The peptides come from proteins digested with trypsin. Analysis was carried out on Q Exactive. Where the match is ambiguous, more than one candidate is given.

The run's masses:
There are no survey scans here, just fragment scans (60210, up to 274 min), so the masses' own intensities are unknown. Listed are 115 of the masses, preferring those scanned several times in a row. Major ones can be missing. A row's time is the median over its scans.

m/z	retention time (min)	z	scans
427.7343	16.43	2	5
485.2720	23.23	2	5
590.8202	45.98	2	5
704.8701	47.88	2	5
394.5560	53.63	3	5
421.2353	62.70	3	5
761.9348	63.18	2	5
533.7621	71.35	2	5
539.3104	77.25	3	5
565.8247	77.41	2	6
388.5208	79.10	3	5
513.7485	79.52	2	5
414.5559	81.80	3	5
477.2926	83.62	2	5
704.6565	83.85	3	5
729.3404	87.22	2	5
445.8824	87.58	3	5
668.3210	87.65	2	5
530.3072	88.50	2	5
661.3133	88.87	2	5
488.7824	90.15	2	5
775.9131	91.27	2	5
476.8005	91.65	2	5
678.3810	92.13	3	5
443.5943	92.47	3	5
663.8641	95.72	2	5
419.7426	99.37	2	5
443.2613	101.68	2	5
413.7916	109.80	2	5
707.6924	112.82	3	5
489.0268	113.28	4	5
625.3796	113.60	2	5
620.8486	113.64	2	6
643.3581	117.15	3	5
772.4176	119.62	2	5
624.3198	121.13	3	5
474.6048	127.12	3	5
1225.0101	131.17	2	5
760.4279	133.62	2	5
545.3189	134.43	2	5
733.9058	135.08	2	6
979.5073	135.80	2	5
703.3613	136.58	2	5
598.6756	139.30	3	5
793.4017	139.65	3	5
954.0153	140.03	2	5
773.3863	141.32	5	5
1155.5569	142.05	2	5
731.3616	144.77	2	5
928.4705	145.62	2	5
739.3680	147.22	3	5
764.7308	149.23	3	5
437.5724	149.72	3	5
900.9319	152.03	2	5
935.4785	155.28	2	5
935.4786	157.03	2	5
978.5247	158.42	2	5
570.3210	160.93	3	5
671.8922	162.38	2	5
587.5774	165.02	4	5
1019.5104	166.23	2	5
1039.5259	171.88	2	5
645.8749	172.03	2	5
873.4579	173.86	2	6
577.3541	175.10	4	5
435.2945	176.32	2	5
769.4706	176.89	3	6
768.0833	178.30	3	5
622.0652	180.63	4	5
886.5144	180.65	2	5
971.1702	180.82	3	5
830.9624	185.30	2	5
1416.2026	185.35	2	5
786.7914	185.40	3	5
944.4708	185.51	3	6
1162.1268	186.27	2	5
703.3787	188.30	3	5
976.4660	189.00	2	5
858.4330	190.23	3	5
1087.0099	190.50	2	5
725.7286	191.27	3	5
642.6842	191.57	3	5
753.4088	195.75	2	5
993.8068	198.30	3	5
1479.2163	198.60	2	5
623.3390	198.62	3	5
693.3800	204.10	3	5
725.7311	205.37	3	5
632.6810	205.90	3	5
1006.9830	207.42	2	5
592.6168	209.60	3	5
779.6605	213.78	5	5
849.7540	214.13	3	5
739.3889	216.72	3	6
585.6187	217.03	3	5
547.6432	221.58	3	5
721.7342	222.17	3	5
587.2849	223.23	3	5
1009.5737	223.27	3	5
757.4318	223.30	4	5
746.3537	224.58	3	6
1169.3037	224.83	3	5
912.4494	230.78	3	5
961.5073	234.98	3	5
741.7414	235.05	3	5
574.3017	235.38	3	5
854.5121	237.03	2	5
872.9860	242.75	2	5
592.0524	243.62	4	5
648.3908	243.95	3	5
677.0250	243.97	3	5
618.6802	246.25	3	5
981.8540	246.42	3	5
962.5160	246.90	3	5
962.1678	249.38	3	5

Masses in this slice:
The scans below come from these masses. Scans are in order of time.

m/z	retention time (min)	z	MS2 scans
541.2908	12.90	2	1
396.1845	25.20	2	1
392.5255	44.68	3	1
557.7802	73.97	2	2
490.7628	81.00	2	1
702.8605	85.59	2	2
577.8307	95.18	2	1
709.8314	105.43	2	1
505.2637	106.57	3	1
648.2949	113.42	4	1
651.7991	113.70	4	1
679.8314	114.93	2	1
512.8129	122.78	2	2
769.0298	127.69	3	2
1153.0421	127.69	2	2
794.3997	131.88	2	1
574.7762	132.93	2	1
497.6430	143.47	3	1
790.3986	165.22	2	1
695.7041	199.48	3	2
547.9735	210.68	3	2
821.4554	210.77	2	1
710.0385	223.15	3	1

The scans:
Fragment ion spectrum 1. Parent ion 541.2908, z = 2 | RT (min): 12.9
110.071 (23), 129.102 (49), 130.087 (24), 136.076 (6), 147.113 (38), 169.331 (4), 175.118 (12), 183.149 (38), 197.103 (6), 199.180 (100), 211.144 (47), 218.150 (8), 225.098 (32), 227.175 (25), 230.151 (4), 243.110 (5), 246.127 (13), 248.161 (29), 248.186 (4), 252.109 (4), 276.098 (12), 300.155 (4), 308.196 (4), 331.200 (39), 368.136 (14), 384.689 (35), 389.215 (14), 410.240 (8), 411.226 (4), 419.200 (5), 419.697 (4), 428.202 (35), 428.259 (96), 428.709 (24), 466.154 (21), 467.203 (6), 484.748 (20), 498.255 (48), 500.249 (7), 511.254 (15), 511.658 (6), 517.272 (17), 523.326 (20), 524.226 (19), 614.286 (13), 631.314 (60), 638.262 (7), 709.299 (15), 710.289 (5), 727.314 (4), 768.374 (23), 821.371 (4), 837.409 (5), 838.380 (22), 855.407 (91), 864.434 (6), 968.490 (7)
Ion assignments: 110.071 -> H immonium; 129.102 -> y1-H2O; 130.087 -> y1-NH3; 147.113 -> y1; 197.103 -> SH-CO internal; 199.180 -> a2; 218.150 -> y2; 225.098 -> SH internal; 227.175 -> b2; 243.110 -> NQ internal; 252.109 -> HN internal; 384.689 -> y7++; 389.215 -> y4; 419.200 -> y8-H2O++; 419.697 -> y8-NH3++; 428.202 -> y8++; 467.203 -> SHNQ internal; 484.748 -> y9++; 500.249 -> y5-NH3; 517.272 -> y5; 614.286 -> y6-NH3; 631.314 -> y6; 768.374 -> y7; 838.380 -> y8-NH3; 855.407 -> y8; 864.434 -> b8; 968.490 -> y9
Candidates:
#1 IISHNQGNAK (99%)

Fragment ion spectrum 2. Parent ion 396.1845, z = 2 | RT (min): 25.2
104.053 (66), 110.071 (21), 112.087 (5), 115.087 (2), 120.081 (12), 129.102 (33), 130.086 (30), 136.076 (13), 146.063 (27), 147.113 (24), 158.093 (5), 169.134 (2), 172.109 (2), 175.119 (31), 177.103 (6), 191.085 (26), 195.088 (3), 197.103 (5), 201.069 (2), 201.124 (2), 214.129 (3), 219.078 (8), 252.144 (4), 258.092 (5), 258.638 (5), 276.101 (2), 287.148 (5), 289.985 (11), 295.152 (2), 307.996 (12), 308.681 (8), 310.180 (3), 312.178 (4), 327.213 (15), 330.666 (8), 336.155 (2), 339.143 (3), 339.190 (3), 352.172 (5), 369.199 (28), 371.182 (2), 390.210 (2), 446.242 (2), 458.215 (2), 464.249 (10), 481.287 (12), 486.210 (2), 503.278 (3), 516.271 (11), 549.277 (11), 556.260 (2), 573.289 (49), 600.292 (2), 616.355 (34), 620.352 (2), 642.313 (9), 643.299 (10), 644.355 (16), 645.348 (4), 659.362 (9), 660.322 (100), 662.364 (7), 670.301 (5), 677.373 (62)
Ion assignments: 104.053 -> M immonium; 110.071 -> H immonium; 112.087 -> R-NH3 immonium; 120.081 -> F immonium; 158.093 -> y1-NH3; 175.119 -> y1; 191.085 -> a2; 195.088 -> GH internal; 201.069 -> b2-H2O; 219.078 -> b2; 258.092 -> b3-H2O; 258.638 -> y4++; 276.101 -> b3; 287.148 -> y5++; 295.152 -> y2-NH3; 312.178 -> y2; 330.666 -> y6++; 352.172 -> y3-NH3; 369.199 -> y3; 516.271 -> y4; 556.260 -> y5-NH3; 573.289 -> y5; 642.313 -> y6-H2O; 643.299 -> y6-NH3; 660.322 -> y6
Candidates:
#1 MSGFGHR (99%)

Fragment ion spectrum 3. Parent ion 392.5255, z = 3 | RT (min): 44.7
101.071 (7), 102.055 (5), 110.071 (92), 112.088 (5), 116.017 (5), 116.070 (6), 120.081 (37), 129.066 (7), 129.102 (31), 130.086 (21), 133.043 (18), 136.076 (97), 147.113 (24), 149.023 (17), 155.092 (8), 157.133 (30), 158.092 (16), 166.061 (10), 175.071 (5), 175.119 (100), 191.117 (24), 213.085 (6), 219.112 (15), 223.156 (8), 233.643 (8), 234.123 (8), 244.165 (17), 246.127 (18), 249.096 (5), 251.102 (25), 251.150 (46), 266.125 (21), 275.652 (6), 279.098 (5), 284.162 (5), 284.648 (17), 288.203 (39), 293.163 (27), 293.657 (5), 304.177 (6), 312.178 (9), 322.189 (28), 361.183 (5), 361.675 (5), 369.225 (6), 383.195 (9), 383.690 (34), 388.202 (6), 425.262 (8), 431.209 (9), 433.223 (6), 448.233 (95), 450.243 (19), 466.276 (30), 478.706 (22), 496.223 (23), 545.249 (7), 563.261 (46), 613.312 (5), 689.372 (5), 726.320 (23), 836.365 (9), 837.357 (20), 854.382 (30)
Ion assignments: 101.071 -> Q immonium; 110.071 -> H immonium; 112.088 -> R-NH3 immonium; 133.043 -> C(cam) immonium; 136.076 -> Y immonium; 157.133 -> a2; 158.092 -> y1-NH3; 175.119 -> y1; 223.156 -> LH-CO internal; 251.102 -> YD-CO internal; 251.150 -> LH internal; 266.125 -> HQ internal; 279.098 -> YD internal; 288.203 -> y2; 304.177 -> b3-H2O; 322.189 -> b3; 431.209 -> y3-NH3; 433.223 -> b4-NH3; 448.233 -> y3; 450.243 -> b4; 496.223 -> y7++; 545.249 -> y4-H2O; 563.261 -> y4; 613.312 -> b5; 726.320 -> y5; 836.365 -> y6-H2O; 837.357 -> y6-NH3; 854.382 -> y6
Candidates:
#1 ALHQYDC[+57.0215]LR (99%)

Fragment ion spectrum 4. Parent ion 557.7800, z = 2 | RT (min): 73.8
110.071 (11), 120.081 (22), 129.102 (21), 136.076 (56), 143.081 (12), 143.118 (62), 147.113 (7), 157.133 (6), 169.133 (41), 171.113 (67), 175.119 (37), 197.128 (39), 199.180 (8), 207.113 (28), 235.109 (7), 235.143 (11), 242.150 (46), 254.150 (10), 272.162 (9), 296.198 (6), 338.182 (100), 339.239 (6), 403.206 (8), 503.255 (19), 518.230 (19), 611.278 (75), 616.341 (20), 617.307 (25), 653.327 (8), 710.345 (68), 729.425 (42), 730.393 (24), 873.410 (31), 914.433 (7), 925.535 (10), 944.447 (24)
Ion assignments: 136.076 -> Y immonium; 143.118 -> a2; 171.113 -> b2; 175.119 -> y1; 207.113 -> AY-CO internal; 235.109 -> AY internal; 242.150 -> b3; 338.182 -> y2; 611.278 -> y5; 710.345 -> y6; 873.410 -> y7; 944.447 -> y8
Candidates:
#1 GLAYVGTDYR (99%)

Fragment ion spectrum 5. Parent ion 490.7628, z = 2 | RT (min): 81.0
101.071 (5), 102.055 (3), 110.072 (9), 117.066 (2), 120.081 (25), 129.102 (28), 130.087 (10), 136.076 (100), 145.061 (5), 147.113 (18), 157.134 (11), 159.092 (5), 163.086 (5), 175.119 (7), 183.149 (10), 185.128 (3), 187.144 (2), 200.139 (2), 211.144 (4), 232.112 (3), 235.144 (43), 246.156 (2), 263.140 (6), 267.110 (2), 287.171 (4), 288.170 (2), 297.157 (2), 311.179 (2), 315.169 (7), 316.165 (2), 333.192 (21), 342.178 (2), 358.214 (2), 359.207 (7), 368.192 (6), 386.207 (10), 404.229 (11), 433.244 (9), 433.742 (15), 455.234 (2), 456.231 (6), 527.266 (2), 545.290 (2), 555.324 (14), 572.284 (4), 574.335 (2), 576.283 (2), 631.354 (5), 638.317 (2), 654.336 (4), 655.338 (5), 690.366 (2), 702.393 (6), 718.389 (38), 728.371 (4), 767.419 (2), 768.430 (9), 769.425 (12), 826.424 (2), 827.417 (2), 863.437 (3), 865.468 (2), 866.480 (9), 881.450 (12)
Ion assignments: 117.066 -> SG-CO internal; 129.102 -> y1-H2O; 130.087 -> y1-NH3; 136.076 -> Y immonium; 145.061 -> SG internal; 147.113 -> y1; 157.134 -> LA-CO internal; 159.092 -> W immonium; 185.128 -> LA internal; 235.144 -> a2; 263.140 -> b2; 315.169 -> SGGL internal; 316.165 -> y2-NH3; 333.192 -> y2; 404.229 -> y3; 574.335 -> y5; 631.354 -> y6; 718.389 -> y7; 863.437 -> y8-H2O; 881.450 -> y8
Candidates:
#1 VYSGGLAWK (99%)

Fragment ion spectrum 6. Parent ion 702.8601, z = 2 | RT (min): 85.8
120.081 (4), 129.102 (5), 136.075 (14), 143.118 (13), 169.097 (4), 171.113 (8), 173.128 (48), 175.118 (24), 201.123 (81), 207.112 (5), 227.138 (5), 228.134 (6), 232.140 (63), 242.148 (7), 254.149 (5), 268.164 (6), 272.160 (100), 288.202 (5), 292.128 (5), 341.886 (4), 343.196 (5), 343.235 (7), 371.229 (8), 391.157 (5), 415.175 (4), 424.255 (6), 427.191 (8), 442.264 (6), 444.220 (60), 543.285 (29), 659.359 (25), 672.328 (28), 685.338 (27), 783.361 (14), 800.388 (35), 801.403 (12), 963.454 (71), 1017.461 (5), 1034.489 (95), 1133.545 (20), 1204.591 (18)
Ion assignments: 136.075 -> Y immonium; 143.118 -> AV-CO internal; 171.113 -> AV internal; 173.128 -> a2; 175.118 -> y1; 201.123 -> b2; 232.140 -> y2; 242.148 -> AVA internal; 254.149 -> b3-H2O; 272.160 -> b3; 292.128 -> YQ internal; 343.235 -> a4; 371.229 -> b4; 424.255 -> b5-H2O; 427.191 -> y4-NH3; 442.264 -> b5; 444.220 -> y4; 543.285 -> y5; 672.328 -> y6; 783.361 -> y7-NH3; 800.388 -> y7; 963.454 -> y8; 1017.461 -> y9-NH3; 1034.489 -> y9; 1133.545 -> y10; 1204.591 -> y11
Candidates:
#1 SLAVAYQEVPDGR (99%)

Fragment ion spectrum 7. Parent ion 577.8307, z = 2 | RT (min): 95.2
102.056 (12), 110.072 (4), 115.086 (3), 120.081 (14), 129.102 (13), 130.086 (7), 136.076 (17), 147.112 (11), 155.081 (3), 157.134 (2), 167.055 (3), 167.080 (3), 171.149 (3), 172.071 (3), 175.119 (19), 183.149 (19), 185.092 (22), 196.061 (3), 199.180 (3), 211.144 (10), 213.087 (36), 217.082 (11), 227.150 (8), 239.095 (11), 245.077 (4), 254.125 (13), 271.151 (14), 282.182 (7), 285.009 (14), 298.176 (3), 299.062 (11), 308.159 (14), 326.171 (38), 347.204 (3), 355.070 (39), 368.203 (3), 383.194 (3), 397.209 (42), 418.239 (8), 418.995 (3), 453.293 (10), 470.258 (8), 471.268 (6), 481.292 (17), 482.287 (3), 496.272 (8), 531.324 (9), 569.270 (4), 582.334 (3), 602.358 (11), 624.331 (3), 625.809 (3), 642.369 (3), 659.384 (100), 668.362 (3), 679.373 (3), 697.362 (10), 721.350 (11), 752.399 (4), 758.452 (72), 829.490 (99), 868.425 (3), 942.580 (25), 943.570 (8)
Ion assignments: 175.119 -> y1; 183.149 -> PI-CO internal; 185.092 -> a2; 211.144 -> PI internal; 213.087 -> b2; 282.182 -> PIA internal; 298.176 -> a3; 308.159 -> b3-H2O; 326.171 -> b3; 347.204 -> y3; 397.209 -> b4; 418.239 -> y4; 496.272 -> b5; 531.324 -> y5; 602.358 -> y6; 624.331 -> b7; 659.384 -> y7; 758.452 -> y8; 829.490 -> y9; 942.580 -> y10
Candidates:
#1 DPIAVGALAATR (99%)

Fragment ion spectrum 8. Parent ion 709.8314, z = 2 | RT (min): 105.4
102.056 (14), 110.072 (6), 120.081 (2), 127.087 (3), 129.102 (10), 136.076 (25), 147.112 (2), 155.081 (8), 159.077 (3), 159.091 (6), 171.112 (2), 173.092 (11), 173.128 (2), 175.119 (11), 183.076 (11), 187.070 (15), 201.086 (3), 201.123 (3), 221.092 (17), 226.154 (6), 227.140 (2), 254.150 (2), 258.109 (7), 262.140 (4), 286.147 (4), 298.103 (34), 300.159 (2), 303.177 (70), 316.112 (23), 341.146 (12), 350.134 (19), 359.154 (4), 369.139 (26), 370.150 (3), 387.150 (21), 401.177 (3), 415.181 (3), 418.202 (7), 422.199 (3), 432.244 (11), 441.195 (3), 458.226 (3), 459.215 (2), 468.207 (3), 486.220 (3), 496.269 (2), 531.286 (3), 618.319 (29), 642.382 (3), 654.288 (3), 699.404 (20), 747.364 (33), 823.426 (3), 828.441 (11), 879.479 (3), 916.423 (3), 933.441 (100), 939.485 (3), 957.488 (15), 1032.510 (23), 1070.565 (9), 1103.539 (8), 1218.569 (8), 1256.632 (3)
Ion assignments: 102.056 -> a1; 159.077 -> AD-CO internal; 159.091 -> W immonium; 171.112 -> AV internal; 173.092 -> a2; 173.128 -> SI-CO internal; 175.119 -> y1; 183.076 -> b2-H2O; 187.070 -> AD internal; 201.086 -> b2; 201.123 -> SI internal; 258.109 -> ADA internal; 286.147 -> y2-NH3; 298.103 -> b3-H2O; 303.177 -> y2; 316.112 -> b3; 359.154 -> a4; 369.139 -> b4-H2O; 387.150 -> b4; 401.177 -> y3-NH3; 418.202 -> y3; 458.226 -> y7-H2O++; 468.207 -> b5-H2O; 486.220 -> b5; 531.286 -> y4; 618.319 -> y5; 654.288 -> b6-H2O; 747.364 -> y6; 916.423 -> y7-NH3; 933.441 -> y7; 1032.510 -> y8; 1103.539 -> y9; 1218.569 -> y10
Candidates:
#1 EADAVWESIDQR (99%)
Probably co-isolated: YGEIEEGPLGLDK/2 at m/z 710.35, with 147.112 -> y1; 221.092 -> b2; 262.140 -> y2; 350.134 -> b3; 432.244 -> y4; 642.382 -> y6; 699.404 -> y7; 828.441 -> y8; 957.488 -> y9; 1070.565 -> y10; 1256.632 -> y12

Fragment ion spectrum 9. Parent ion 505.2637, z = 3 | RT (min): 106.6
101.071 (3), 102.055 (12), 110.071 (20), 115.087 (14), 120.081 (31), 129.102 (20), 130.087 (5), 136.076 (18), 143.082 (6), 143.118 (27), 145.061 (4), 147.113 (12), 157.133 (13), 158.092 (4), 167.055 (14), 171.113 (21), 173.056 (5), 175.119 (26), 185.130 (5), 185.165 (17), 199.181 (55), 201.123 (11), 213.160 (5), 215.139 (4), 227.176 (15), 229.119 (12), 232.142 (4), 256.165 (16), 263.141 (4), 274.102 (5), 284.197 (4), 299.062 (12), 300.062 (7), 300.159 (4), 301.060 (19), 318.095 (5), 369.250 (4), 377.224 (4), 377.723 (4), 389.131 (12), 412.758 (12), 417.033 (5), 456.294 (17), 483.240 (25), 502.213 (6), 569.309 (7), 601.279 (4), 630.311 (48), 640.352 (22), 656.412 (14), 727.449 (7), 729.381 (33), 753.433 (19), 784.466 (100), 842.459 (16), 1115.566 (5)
Ion assignments: 110.071 -> H immonium; 120.081 -> F immonium; 143.118 -> a2; 158.092 -> y1-NH3; 171.113 -> b2; 175.119 -> y1; 232.142 -> y2; 274.102 -> SDA internal; 284.197 -> b3; 318.095 -> DSD internal; 389.131 -> DSDA internal; 483.240 -> y5; 601.279 -> b6; 630.311 -> y6; 729.381 -> y7; 842.459 -> y8; 1115.566 -> y11
Candidates:
#1 VALDSDALVFGGHGR (99%)

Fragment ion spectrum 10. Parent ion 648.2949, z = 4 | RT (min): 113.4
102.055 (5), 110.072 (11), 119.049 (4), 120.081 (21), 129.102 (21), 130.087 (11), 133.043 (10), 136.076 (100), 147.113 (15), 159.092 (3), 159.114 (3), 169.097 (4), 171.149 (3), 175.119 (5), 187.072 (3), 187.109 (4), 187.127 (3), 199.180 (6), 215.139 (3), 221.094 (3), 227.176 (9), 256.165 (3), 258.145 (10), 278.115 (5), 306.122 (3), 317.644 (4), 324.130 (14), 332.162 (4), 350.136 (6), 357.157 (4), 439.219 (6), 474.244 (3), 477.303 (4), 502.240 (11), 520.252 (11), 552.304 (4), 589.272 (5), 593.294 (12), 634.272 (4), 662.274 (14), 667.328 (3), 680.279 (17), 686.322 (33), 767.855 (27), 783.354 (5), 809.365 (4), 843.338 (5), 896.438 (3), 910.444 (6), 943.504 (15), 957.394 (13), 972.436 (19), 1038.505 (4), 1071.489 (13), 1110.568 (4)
Ion assignments: 102.055 -> a1; 110.072 -> H immonium; 120.081 -> F immonium; 129.102 -> y1-H2O; 130.087 -> y1-NH3; 133.043 -> C(cam) immonium; 136.076 -> Y immonium; 147.113 -> y1; 187.072 -> b2; 221.094 -> YG internal; 258.145 -> y2-H2O; 278.115 -> YN internal; 306.122 -> b3-H2O; 324.130 -> b3; 350.136 -> YGE internal; 357.157 -> PVC[+57.0215] internal; 439.219 -> y3; 502.240 -> b5-H2O; 520.252 -> b5; 552.304 -> y4; 593.294 -> y9++; 662.274 -> b6-H2O; 667.328 -> y5; 680.279 -> b6; 686.322 -> y11++; 767.855 -> y12++; 843.338 -> b7; 910.444 -> y7; 957.394 -> b8; 1038.505 -> y8
Candidates:
#1 EGHPVC[+57.0215]YNVYGEFQDKDLYEK (99%)

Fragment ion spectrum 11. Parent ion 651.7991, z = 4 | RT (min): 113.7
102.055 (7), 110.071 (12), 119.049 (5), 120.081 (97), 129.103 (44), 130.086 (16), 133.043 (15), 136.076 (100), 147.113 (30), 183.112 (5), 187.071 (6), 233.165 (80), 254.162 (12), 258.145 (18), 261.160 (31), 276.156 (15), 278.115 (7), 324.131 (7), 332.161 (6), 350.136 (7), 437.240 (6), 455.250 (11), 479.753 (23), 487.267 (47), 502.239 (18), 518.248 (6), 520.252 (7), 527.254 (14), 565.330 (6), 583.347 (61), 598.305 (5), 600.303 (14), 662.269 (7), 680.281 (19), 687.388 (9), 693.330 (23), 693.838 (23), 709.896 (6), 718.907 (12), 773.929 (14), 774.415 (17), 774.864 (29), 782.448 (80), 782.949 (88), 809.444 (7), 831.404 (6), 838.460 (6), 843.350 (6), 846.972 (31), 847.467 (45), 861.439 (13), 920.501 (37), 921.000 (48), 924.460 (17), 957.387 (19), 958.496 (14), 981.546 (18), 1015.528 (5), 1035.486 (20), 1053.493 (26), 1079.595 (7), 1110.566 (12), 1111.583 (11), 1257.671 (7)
Relative to scan 10, this peptide measures about 14.02 Da heavier. Recurring here: that scan's b2, b3, b5, b6, b7, b8 and y1. Moved by the same mass, divided by the ion's charge: that scan's y7 to 924.460, y9++ to 600.303, y11++ to 693.330, y12++ to 774.864.
Ion assignments: 102.055 -> a1; 110.071 -> H immonium; 120.081 -> F immonium; 129.103 -> y1-H2O; 130.086 -> y1-NH3; 133.043 -> C(cam) immonium; 136.076 -> Y immonium; 147.113 -> y1; 187.071 -> b2; 258.145 -> y2-H2O; 276.156 -> y2; 324.131 -> b3; 350.136 -> YGE internal; 502.239 -> b5-H2O; 518.248 -> y8-NH3++; 520.252 -> b5; 600.303 -> y9++; 662.269 -> b6-H2O; 680.281 -> b6; 693.330 -> y11++; 774.864 -> y12++; 809.444 -> y6; 843.350 -> b7; 924.460 -> y7; 957.387 -> b8; 1035.486 -> y8-NH3
Candidates:
#1 EGHPVC[+57.0215]YNVYGEFQDKD[+14.0157]LYEK (70%)
#2 EGHPVC[+57.0215]YNVYGEFQDK[+14.0157]DLYEK (10%)
#3 EGHPVC[+57.0215]YNVYGEFQD[+14.0157]KDLYEK (5%)
The doubt is over which residue is modified.

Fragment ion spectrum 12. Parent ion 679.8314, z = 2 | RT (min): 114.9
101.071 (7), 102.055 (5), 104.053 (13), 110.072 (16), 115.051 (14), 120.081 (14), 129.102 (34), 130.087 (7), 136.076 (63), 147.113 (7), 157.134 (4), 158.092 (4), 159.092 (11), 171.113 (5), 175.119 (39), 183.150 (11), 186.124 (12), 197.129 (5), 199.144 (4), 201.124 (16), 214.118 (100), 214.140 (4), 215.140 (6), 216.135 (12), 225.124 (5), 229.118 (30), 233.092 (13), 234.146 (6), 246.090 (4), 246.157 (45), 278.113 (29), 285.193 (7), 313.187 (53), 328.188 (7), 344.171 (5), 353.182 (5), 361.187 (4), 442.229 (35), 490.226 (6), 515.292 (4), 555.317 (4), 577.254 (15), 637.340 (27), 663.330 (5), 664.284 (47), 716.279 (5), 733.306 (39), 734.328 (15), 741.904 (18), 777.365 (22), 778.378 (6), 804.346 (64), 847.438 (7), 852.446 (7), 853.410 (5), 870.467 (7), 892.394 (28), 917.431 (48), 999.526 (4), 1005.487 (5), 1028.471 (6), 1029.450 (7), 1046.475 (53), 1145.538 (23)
Ion assignments: 102.055 -> E immonium; 115.051 -> b1; 158.092 -> y1-NH3; 175.119 -> y1; 186.124 -> a2; 199.144 -> VV internal; 201.124 -> VE-CO internal; 214.118 -> b2; 229.118 -> VE internal; 246.157 -> y2; 285.193 -> a3; 313.187 -> b3; 328.188 -> VVE internal; 361.187 -> y3; 442.229 -> b4; 490.226 -> y4; 555.317 -> b5; 716.279 -> y6-NH3; 733.306 -> y6; 804.346 -> y7; 917.431 -> y8; 1028.471 -> y9-H2O; 1029.450 -> y9-NH3; 1046.475 -> y9; 1145.538 -> y10
Candidates:
#1 [+43.0058]-AVVELANEEDAR (90%)

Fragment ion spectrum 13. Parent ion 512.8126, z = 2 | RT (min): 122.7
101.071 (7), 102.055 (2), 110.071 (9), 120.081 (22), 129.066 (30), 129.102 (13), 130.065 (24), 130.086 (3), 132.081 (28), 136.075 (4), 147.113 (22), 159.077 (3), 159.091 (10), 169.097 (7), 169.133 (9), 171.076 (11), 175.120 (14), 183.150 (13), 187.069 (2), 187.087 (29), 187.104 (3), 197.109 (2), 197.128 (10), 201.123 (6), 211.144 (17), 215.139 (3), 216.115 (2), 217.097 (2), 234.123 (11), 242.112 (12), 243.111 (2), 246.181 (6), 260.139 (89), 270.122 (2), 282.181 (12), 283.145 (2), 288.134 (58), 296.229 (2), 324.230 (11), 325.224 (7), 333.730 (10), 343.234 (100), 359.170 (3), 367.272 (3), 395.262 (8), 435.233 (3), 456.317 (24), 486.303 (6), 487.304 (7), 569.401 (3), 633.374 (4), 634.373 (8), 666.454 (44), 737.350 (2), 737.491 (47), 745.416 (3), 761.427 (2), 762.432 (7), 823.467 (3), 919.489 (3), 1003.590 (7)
Ion assignments: 129.102 -> y1-H2O; 130.086 -> y1-NH3; 147.113 -> y1; 159.091 -> W immonium; 169.097 -> AP internal; 169.133 -> PV-CO internal; 183.150 -> PI-CO internal; 197.128 -> PV internal; 211.144 -> PI internal; 246.181 -> y2; 260.139 -> a2; 270.122 -> b2-H2O; 282.181 -> API internal; 288.134 -> b2; 324.230 -> PIL internal; 325.224 -> y3-H2O; 333.730 -> y6++; 343.234 -> y3; 359.170 -> b3; 395.262 -> APIL internal; 456.317 -> y4; 569.401 -> y5; 666.454 -> y6; 737.491 -> y7; 761.427 -> b7-H2O
Candidates:
#1 TWAPILPVK (99%)

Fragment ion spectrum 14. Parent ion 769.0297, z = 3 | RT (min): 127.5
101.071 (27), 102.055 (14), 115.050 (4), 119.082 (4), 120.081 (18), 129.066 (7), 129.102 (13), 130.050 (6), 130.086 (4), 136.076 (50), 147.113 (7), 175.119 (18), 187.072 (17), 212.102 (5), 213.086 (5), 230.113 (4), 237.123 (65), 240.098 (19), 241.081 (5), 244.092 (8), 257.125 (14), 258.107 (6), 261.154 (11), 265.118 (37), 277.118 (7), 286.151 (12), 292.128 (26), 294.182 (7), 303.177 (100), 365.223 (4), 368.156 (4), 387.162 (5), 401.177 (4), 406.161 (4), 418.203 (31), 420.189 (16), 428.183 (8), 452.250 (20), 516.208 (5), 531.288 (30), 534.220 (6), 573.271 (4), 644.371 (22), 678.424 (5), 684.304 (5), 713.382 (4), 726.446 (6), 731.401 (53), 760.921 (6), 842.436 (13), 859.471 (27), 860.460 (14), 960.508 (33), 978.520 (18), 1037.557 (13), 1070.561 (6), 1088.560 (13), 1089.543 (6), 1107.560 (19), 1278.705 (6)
Ion assignments: 101.071 -> Q immonium; 102.055 -> E immonium; 120.081 -> F immonium; 136.076 -> Y immonium; 175.119 -> y1; 212.102 -> QT-H2O internal; 230.113 -> QT internal; 237.123 -> a2; 240.098 -> EQ-H2O internal; 244.092 -> DQ internal; 257.125 -> QQ internal; 258.107 -> EQ internal; 265.118 -> b2; 277.118 -> FE internal; 286.151 -> y2-NH3; 292.128 -> YQ internal; 303.177 -> y2; 401.177 -> y3-NH3; 406.161 -> FEE internal; 418.203 -> y3; 420.189 -> YQQ internal; 428.183 -> b3; 531.288 -> y4; 534.220 -> QFEE internal; 644.371 -> y5; 684.304 -> b5; 731.401 -> y6; 842.436 -> y7-NH3; 960.508 -> y8; 1070.561 -> y9-H2O; 1088.560 -> y9
Candidates:
#1 TYYQQFEEQQTQSLIDQR (99%)

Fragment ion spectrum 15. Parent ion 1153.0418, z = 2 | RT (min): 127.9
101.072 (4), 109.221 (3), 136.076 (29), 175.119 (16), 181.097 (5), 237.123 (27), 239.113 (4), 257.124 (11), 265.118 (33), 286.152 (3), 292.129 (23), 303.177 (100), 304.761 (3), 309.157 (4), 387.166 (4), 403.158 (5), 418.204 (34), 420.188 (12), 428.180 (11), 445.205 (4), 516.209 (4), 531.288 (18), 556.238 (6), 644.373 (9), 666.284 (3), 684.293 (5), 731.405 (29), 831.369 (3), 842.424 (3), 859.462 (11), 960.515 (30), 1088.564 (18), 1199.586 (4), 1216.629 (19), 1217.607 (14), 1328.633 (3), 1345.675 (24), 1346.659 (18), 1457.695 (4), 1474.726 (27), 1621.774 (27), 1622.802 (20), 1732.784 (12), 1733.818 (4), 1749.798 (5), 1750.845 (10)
The same neutral mass as scan 14, at another charge and at about the same time. Recurring here: that scan's y1, y2, y3, y4, y5, y6, y8 and y9.
Ion assignments: 101.072 -> Q immonium; 136.076 -> Y immonium; 175.119 -> y1; 237.123 -> a2; 257.124 -> QQ internal; 265.118 -> b2; 286.152 -> y2-NH3; 292.129 -> YQ internal; 303.177 -> y2; 418.204 -> y3; 420.188 -> YQQ internal; 428.180 -> b3; 445.205 -> QTQS internal; 531.288 -> y4; 556.238 -> b4; 644.373 -> y5; 666.284 -> b5-H2O; 684.293 -> b5; 731.405 -> y6; 831.369 -> b6; 859.462 -> y7; 960.515 -> y8; 1088.564 -> y9; 1199.586 -> y10-NH3; 1216.629 -> y10; 1328.633 -> y11-NH3; 1345.675 -> y11; 1457.695 -> y12-NH3; 1474.726 -> y12; 1621.774 -> y13
Candidates:
#1 TYYQQFEEQQTQSLIDQR (99%)

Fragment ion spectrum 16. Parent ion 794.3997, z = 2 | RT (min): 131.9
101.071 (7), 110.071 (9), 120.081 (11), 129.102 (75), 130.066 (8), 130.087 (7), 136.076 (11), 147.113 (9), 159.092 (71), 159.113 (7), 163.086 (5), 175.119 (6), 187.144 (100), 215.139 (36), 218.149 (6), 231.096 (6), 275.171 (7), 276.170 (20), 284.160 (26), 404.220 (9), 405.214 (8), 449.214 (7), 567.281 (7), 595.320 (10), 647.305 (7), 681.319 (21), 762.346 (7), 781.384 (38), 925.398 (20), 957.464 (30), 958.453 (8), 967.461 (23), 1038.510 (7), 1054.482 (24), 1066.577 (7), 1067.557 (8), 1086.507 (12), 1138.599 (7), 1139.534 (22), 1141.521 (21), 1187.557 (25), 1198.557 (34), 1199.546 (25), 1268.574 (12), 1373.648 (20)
Ion assignments: 129.102 -> y1-H2O; 130.087 -> y1-NH3; 136.076 -> Y immonium; 147.113 -> y1; 187.144 -> a2; 215.139 -> b2; 275.171 -> y3; 284.160 -> b3-H2O; 404.220 -> y4; 567.281 -> y5; 681.319 -> y6; 957.464 -> y8; 1086.507 -> y9; 1187.557 -> y10; 1373.648 -> y12
Candidates:
#1 TISVTEYLNYEAGK (99%)

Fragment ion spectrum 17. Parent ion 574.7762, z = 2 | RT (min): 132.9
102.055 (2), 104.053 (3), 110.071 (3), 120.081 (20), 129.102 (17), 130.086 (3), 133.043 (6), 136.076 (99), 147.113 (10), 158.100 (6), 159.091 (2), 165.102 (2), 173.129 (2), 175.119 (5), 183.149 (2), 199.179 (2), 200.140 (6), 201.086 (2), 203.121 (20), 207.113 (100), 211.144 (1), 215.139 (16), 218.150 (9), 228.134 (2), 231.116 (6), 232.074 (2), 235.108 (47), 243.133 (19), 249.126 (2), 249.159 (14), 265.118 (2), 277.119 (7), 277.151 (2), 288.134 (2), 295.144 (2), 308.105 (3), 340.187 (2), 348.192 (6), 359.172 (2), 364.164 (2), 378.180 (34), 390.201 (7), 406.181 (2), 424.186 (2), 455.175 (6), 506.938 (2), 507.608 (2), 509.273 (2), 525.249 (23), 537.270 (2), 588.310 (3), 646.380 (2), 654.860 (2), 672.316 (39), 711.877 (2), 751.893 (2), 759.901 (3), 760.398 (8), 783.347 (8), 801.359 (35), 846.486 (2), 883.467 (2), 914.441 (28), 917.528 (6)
Ion assignments: no ion series assigned
Candidates: unidentified

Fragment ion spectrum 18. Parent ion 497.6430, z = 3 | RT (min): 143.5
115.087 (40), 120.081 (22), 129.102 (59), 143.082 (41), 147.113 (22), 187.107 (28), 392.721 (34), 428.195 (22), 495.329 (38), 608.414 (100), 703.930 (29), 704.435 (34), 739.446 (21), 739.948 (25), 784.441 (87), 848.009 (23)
Ion assignments: 129.102 -> y1-H2O; 147.113 -> y1; 392.721 -> y7++; 428.195 -> PGLC[+57.0215] internal; 495.329 -> b5; 608.414 -> b6; 784.441 -> y7
Candidates:
#1 KGVPILVPGLC[+57.0215]LPK (90%)

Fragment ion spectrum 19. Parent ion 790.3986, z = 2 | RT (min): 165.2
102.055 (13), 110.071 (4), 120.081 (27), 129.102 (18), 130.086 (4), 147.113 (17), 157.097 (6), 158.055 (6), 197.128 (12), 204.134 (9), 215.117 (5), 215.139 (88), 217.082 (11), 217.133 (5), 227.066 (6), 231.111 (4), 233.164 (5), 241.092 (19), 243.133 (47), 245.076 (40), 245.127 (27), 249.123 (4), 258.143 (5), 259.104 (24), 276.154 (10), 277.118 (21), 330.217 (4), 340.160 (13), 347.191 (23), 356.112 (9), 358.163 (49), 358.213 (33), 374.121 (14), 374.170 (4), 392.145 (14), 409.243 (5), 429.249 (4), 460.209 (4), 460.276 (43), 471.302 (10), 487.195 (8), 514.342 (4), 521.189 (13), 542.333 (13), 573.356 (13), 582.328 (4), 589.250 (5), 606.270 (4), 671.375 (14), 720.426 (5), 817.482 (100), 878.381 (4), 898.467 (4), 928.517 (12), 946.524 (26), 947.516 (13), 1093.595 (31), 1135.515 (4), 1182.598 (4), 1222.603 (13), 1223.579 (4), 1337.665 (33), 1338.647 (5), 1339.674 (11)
Ion assignments: 102.055 -> E immonium; 120.081 -> F immonium; 129.102 -> y1-H2O; 130.086 -> y1-NH3; 147.113 -> y1; 215.139 -> a2; 217.082 -> ED-CO internal; 217.133 -> PF-CO internal; 227.066 -> ED-H2O internal; 243.133 -> b2; 245.076 -> ED internal; 245.127 -> PF internal; 249.123 -> EF-CO internal; 258.143 -> y2-H2O; 276.154 -> y2; 277.118 -> EF internal; 347.191 -> y3; 358.163 -> b3; 358.213 -> PFI internal; 374.121 -> EDE internal; 374.170 -> FEP internal; 392.145 -> DEF internal; 409.243 -> y7++; 460.276 -> y4; 521.189 -> EDEF internal; 542.333 -> PFILA internal; 573.356 -> y5; 671.375 -> PFILAE internal; 720.426 -> y6; 817.482 -> y7; 928.517 -> y8-H2O; 946.524 -> y8; 1093.595 -> y9; 1337.665 -> y11
Candidates:
#1 LEDEFEPFILAEK (99%)

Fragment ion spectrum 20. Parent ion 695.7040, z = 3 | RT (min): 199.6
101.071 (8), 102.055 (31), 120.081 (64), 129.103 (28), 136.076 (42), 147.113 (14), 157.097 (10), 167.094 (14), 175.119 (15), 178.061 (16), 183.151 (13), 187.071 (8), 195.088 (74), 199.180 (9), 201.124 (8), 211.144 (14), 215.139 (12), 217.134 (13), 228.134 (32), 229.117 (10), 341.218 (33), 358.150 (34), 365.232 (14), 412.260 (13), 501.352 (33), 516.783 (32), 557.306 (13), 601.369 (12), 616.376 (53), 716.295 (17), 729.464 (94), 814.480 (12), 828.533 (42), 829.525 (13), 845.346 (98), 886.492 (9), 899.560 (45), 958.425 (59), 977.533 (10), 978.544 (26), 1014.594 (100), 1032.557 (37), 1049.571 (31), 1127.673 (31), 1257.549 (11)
Ion assignments: 102.055 -> E immonium; 129.103 -> y1-H2O; 136.076 -> Y immonium; 147.113 -> y1; 167.094 -> a2; 187.071 -> EG internal; 195.088 -> b2; 201.124 -> ID-CO internal; 229.117 -> ID internal; 358.150 -> b3; 365.232 -> y6++; 501.352 -> y4; 616.376 -> y5; 716.295 -> b7; 729.464 -> y6; 828.533 -> y7; 845.346 -> b8; 899.560 -> y8; 958.425 -> b9; 1014.594 -> y9; 1127.673 -> y10
Candidates:
#1 GHYTEGAELIDAVLDVVRK (99%)

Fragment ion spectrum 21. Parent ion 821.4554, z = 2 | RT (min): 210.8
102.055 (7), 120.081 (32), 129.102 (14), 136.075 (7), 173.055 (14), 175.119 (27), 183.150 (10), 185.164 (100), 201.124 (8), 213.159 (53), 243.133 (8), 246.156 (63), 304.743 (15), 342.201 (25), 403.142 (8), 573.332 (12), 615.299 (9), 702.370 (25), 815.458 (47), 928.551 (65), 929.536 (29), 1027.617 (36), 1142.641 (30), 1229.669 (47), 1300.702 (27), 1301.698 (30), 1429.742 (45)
Ion assignments: 102.055 -> E immonium; 175.119 -> y1; 185.164 -> a2; 213.159 -> b2; 243.133 -> IE internal; 246.156 -> y2; 342.201 -> b3; 403.142 -> EASD internal; 573.332 -> y5; 615.299 -> b6; 702.370 -> y6; 815.458 -> y7; 928.551 -> y8; 1027.617 -> y9; 1142.641 -> y10; 1229.669 -> y11; 1300.702 -> y12; 1301.698 -> y12 iso1; 1429.742 -> y13
Candidates:
#1 VIEASDVILEVLDAR (99%)

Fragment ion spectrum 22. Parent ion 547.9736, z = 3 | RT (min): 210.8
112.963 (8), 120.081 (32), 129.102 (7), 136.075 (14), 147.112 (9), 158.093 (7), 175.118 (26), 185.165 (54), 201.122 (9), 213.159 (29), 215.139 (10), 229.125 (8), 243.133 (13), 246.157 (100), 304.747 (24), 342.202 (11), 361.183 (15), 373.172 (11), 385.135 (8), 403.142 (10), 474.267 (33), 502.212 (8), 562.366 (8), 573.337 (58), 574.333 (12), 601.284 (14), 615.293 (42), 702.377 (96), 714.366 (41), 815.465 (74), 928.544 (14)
Same neutral mass as scan 21, in a different charge state and at about the same time. Shared peaks include that scan's b3, b6, y1, y2, y5, y6, y7 and y8.
Ion assignments: 158.093 -> y1-NH3; 175.118 -> y1; 185.165 -> a2; 213.159 -> b2; 215.139 -> IE-CO internal; 243.133 -> IE internal; 246.157 -> y2; 342.202 -> b3; 361.183 -> y3; 373.172 -> ASDV internal; 403.142 -> EASD internal; 474.267 -> y4; 573.337 -> y5; 615.293 -> b6; 702.377 -> y6; 714.366 -> b7; 815.465 -> y7; 928.544 -> y8
Candidates:
#1 VIEASDVILEVLDAR (99%)

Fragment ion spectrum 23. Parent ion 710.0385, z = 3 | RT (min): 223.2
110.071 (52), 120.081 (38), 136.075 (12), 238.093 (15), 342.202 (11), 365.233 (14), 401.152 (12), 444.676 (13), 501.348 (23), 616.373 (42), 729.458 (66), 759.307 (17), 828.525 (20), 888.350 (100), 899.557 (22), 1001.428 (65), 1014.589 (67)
Compared with scan 20, this peptide measures about 43.00 Da heavier. Recurring here: that scan's y4, y5, y6, y6++, y7, y8 and y9. Moved by the same mass: that scan's b2 to 238.093, b3 to 401.152, b7 to 759.307, b8 to 888.350, b9 to 1001.428.
Ion assignments: 110.071 -> H immonium; 136.075 -> Y immonium; 238.093 -> b2; 342.202 -> LID internal; 365.233 -> y6++; 401.152 -> b3; 444.676 -> b8++; 501.348 -> y4; 616.373 -> y5; 729.458 -> y6; 759.307 -> b7; 828.525 -> y7; 888.350 -> b8; 899.557 -> y8; 1001.428 -> b9; 1014.589 -> y9
Candidates:
#1 [+43.0058]-GHYTEGAELIDAVLDVVRK (85%)

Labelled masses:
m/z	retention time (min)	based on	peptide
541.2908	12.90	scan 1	IISHNQGNAK
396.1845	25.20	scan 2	MSGFGHR
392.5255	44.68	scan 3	ALHQYDC[+57.0215]LR
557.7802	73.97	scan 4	GLAYVGTDYR
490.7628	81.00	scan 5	VYSGGLAWK
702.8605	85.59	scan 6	SLAVAYQEVPDGR
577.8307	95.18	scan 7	DPIAVGALAATR
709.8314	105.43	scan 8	EADAVWESIDQR
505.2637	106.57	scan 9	VALDSDALVFGGHGR
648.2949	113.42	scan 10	EGHPVC[+57.0215]YNVYGEFQDKDLYEK
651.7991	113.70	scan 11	EGHPVC[+57.0215]YNVYGEFQDKD[+14.0157]LYEK (site uncertain)
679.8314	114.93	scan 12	[+43.0058]-AVVELANEEDAR
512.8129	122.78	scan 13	TWAPILPVK
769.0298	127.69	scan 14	TYYQQFEEQQTQSLIDQR
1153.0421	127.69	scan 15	TYYQQFEEQQTQSLIDQR
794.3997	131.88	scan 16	TISVTEYLNYEAGK
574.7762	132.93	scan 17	unlabelled
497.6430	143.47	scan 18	KGVPILVPGLC[+57.0215]LPK
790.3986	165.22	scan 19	LEDEFEPFILAEK
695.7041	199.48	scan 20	GHYTEGAELIDAVLDVVRK
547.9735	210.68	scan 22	VIEASDVILEVLDAR
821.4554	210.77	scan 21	VIEASDVILEVLDAR
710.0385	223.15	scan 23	[+43.0058]-GHYTEGAELIDAVLDVVRK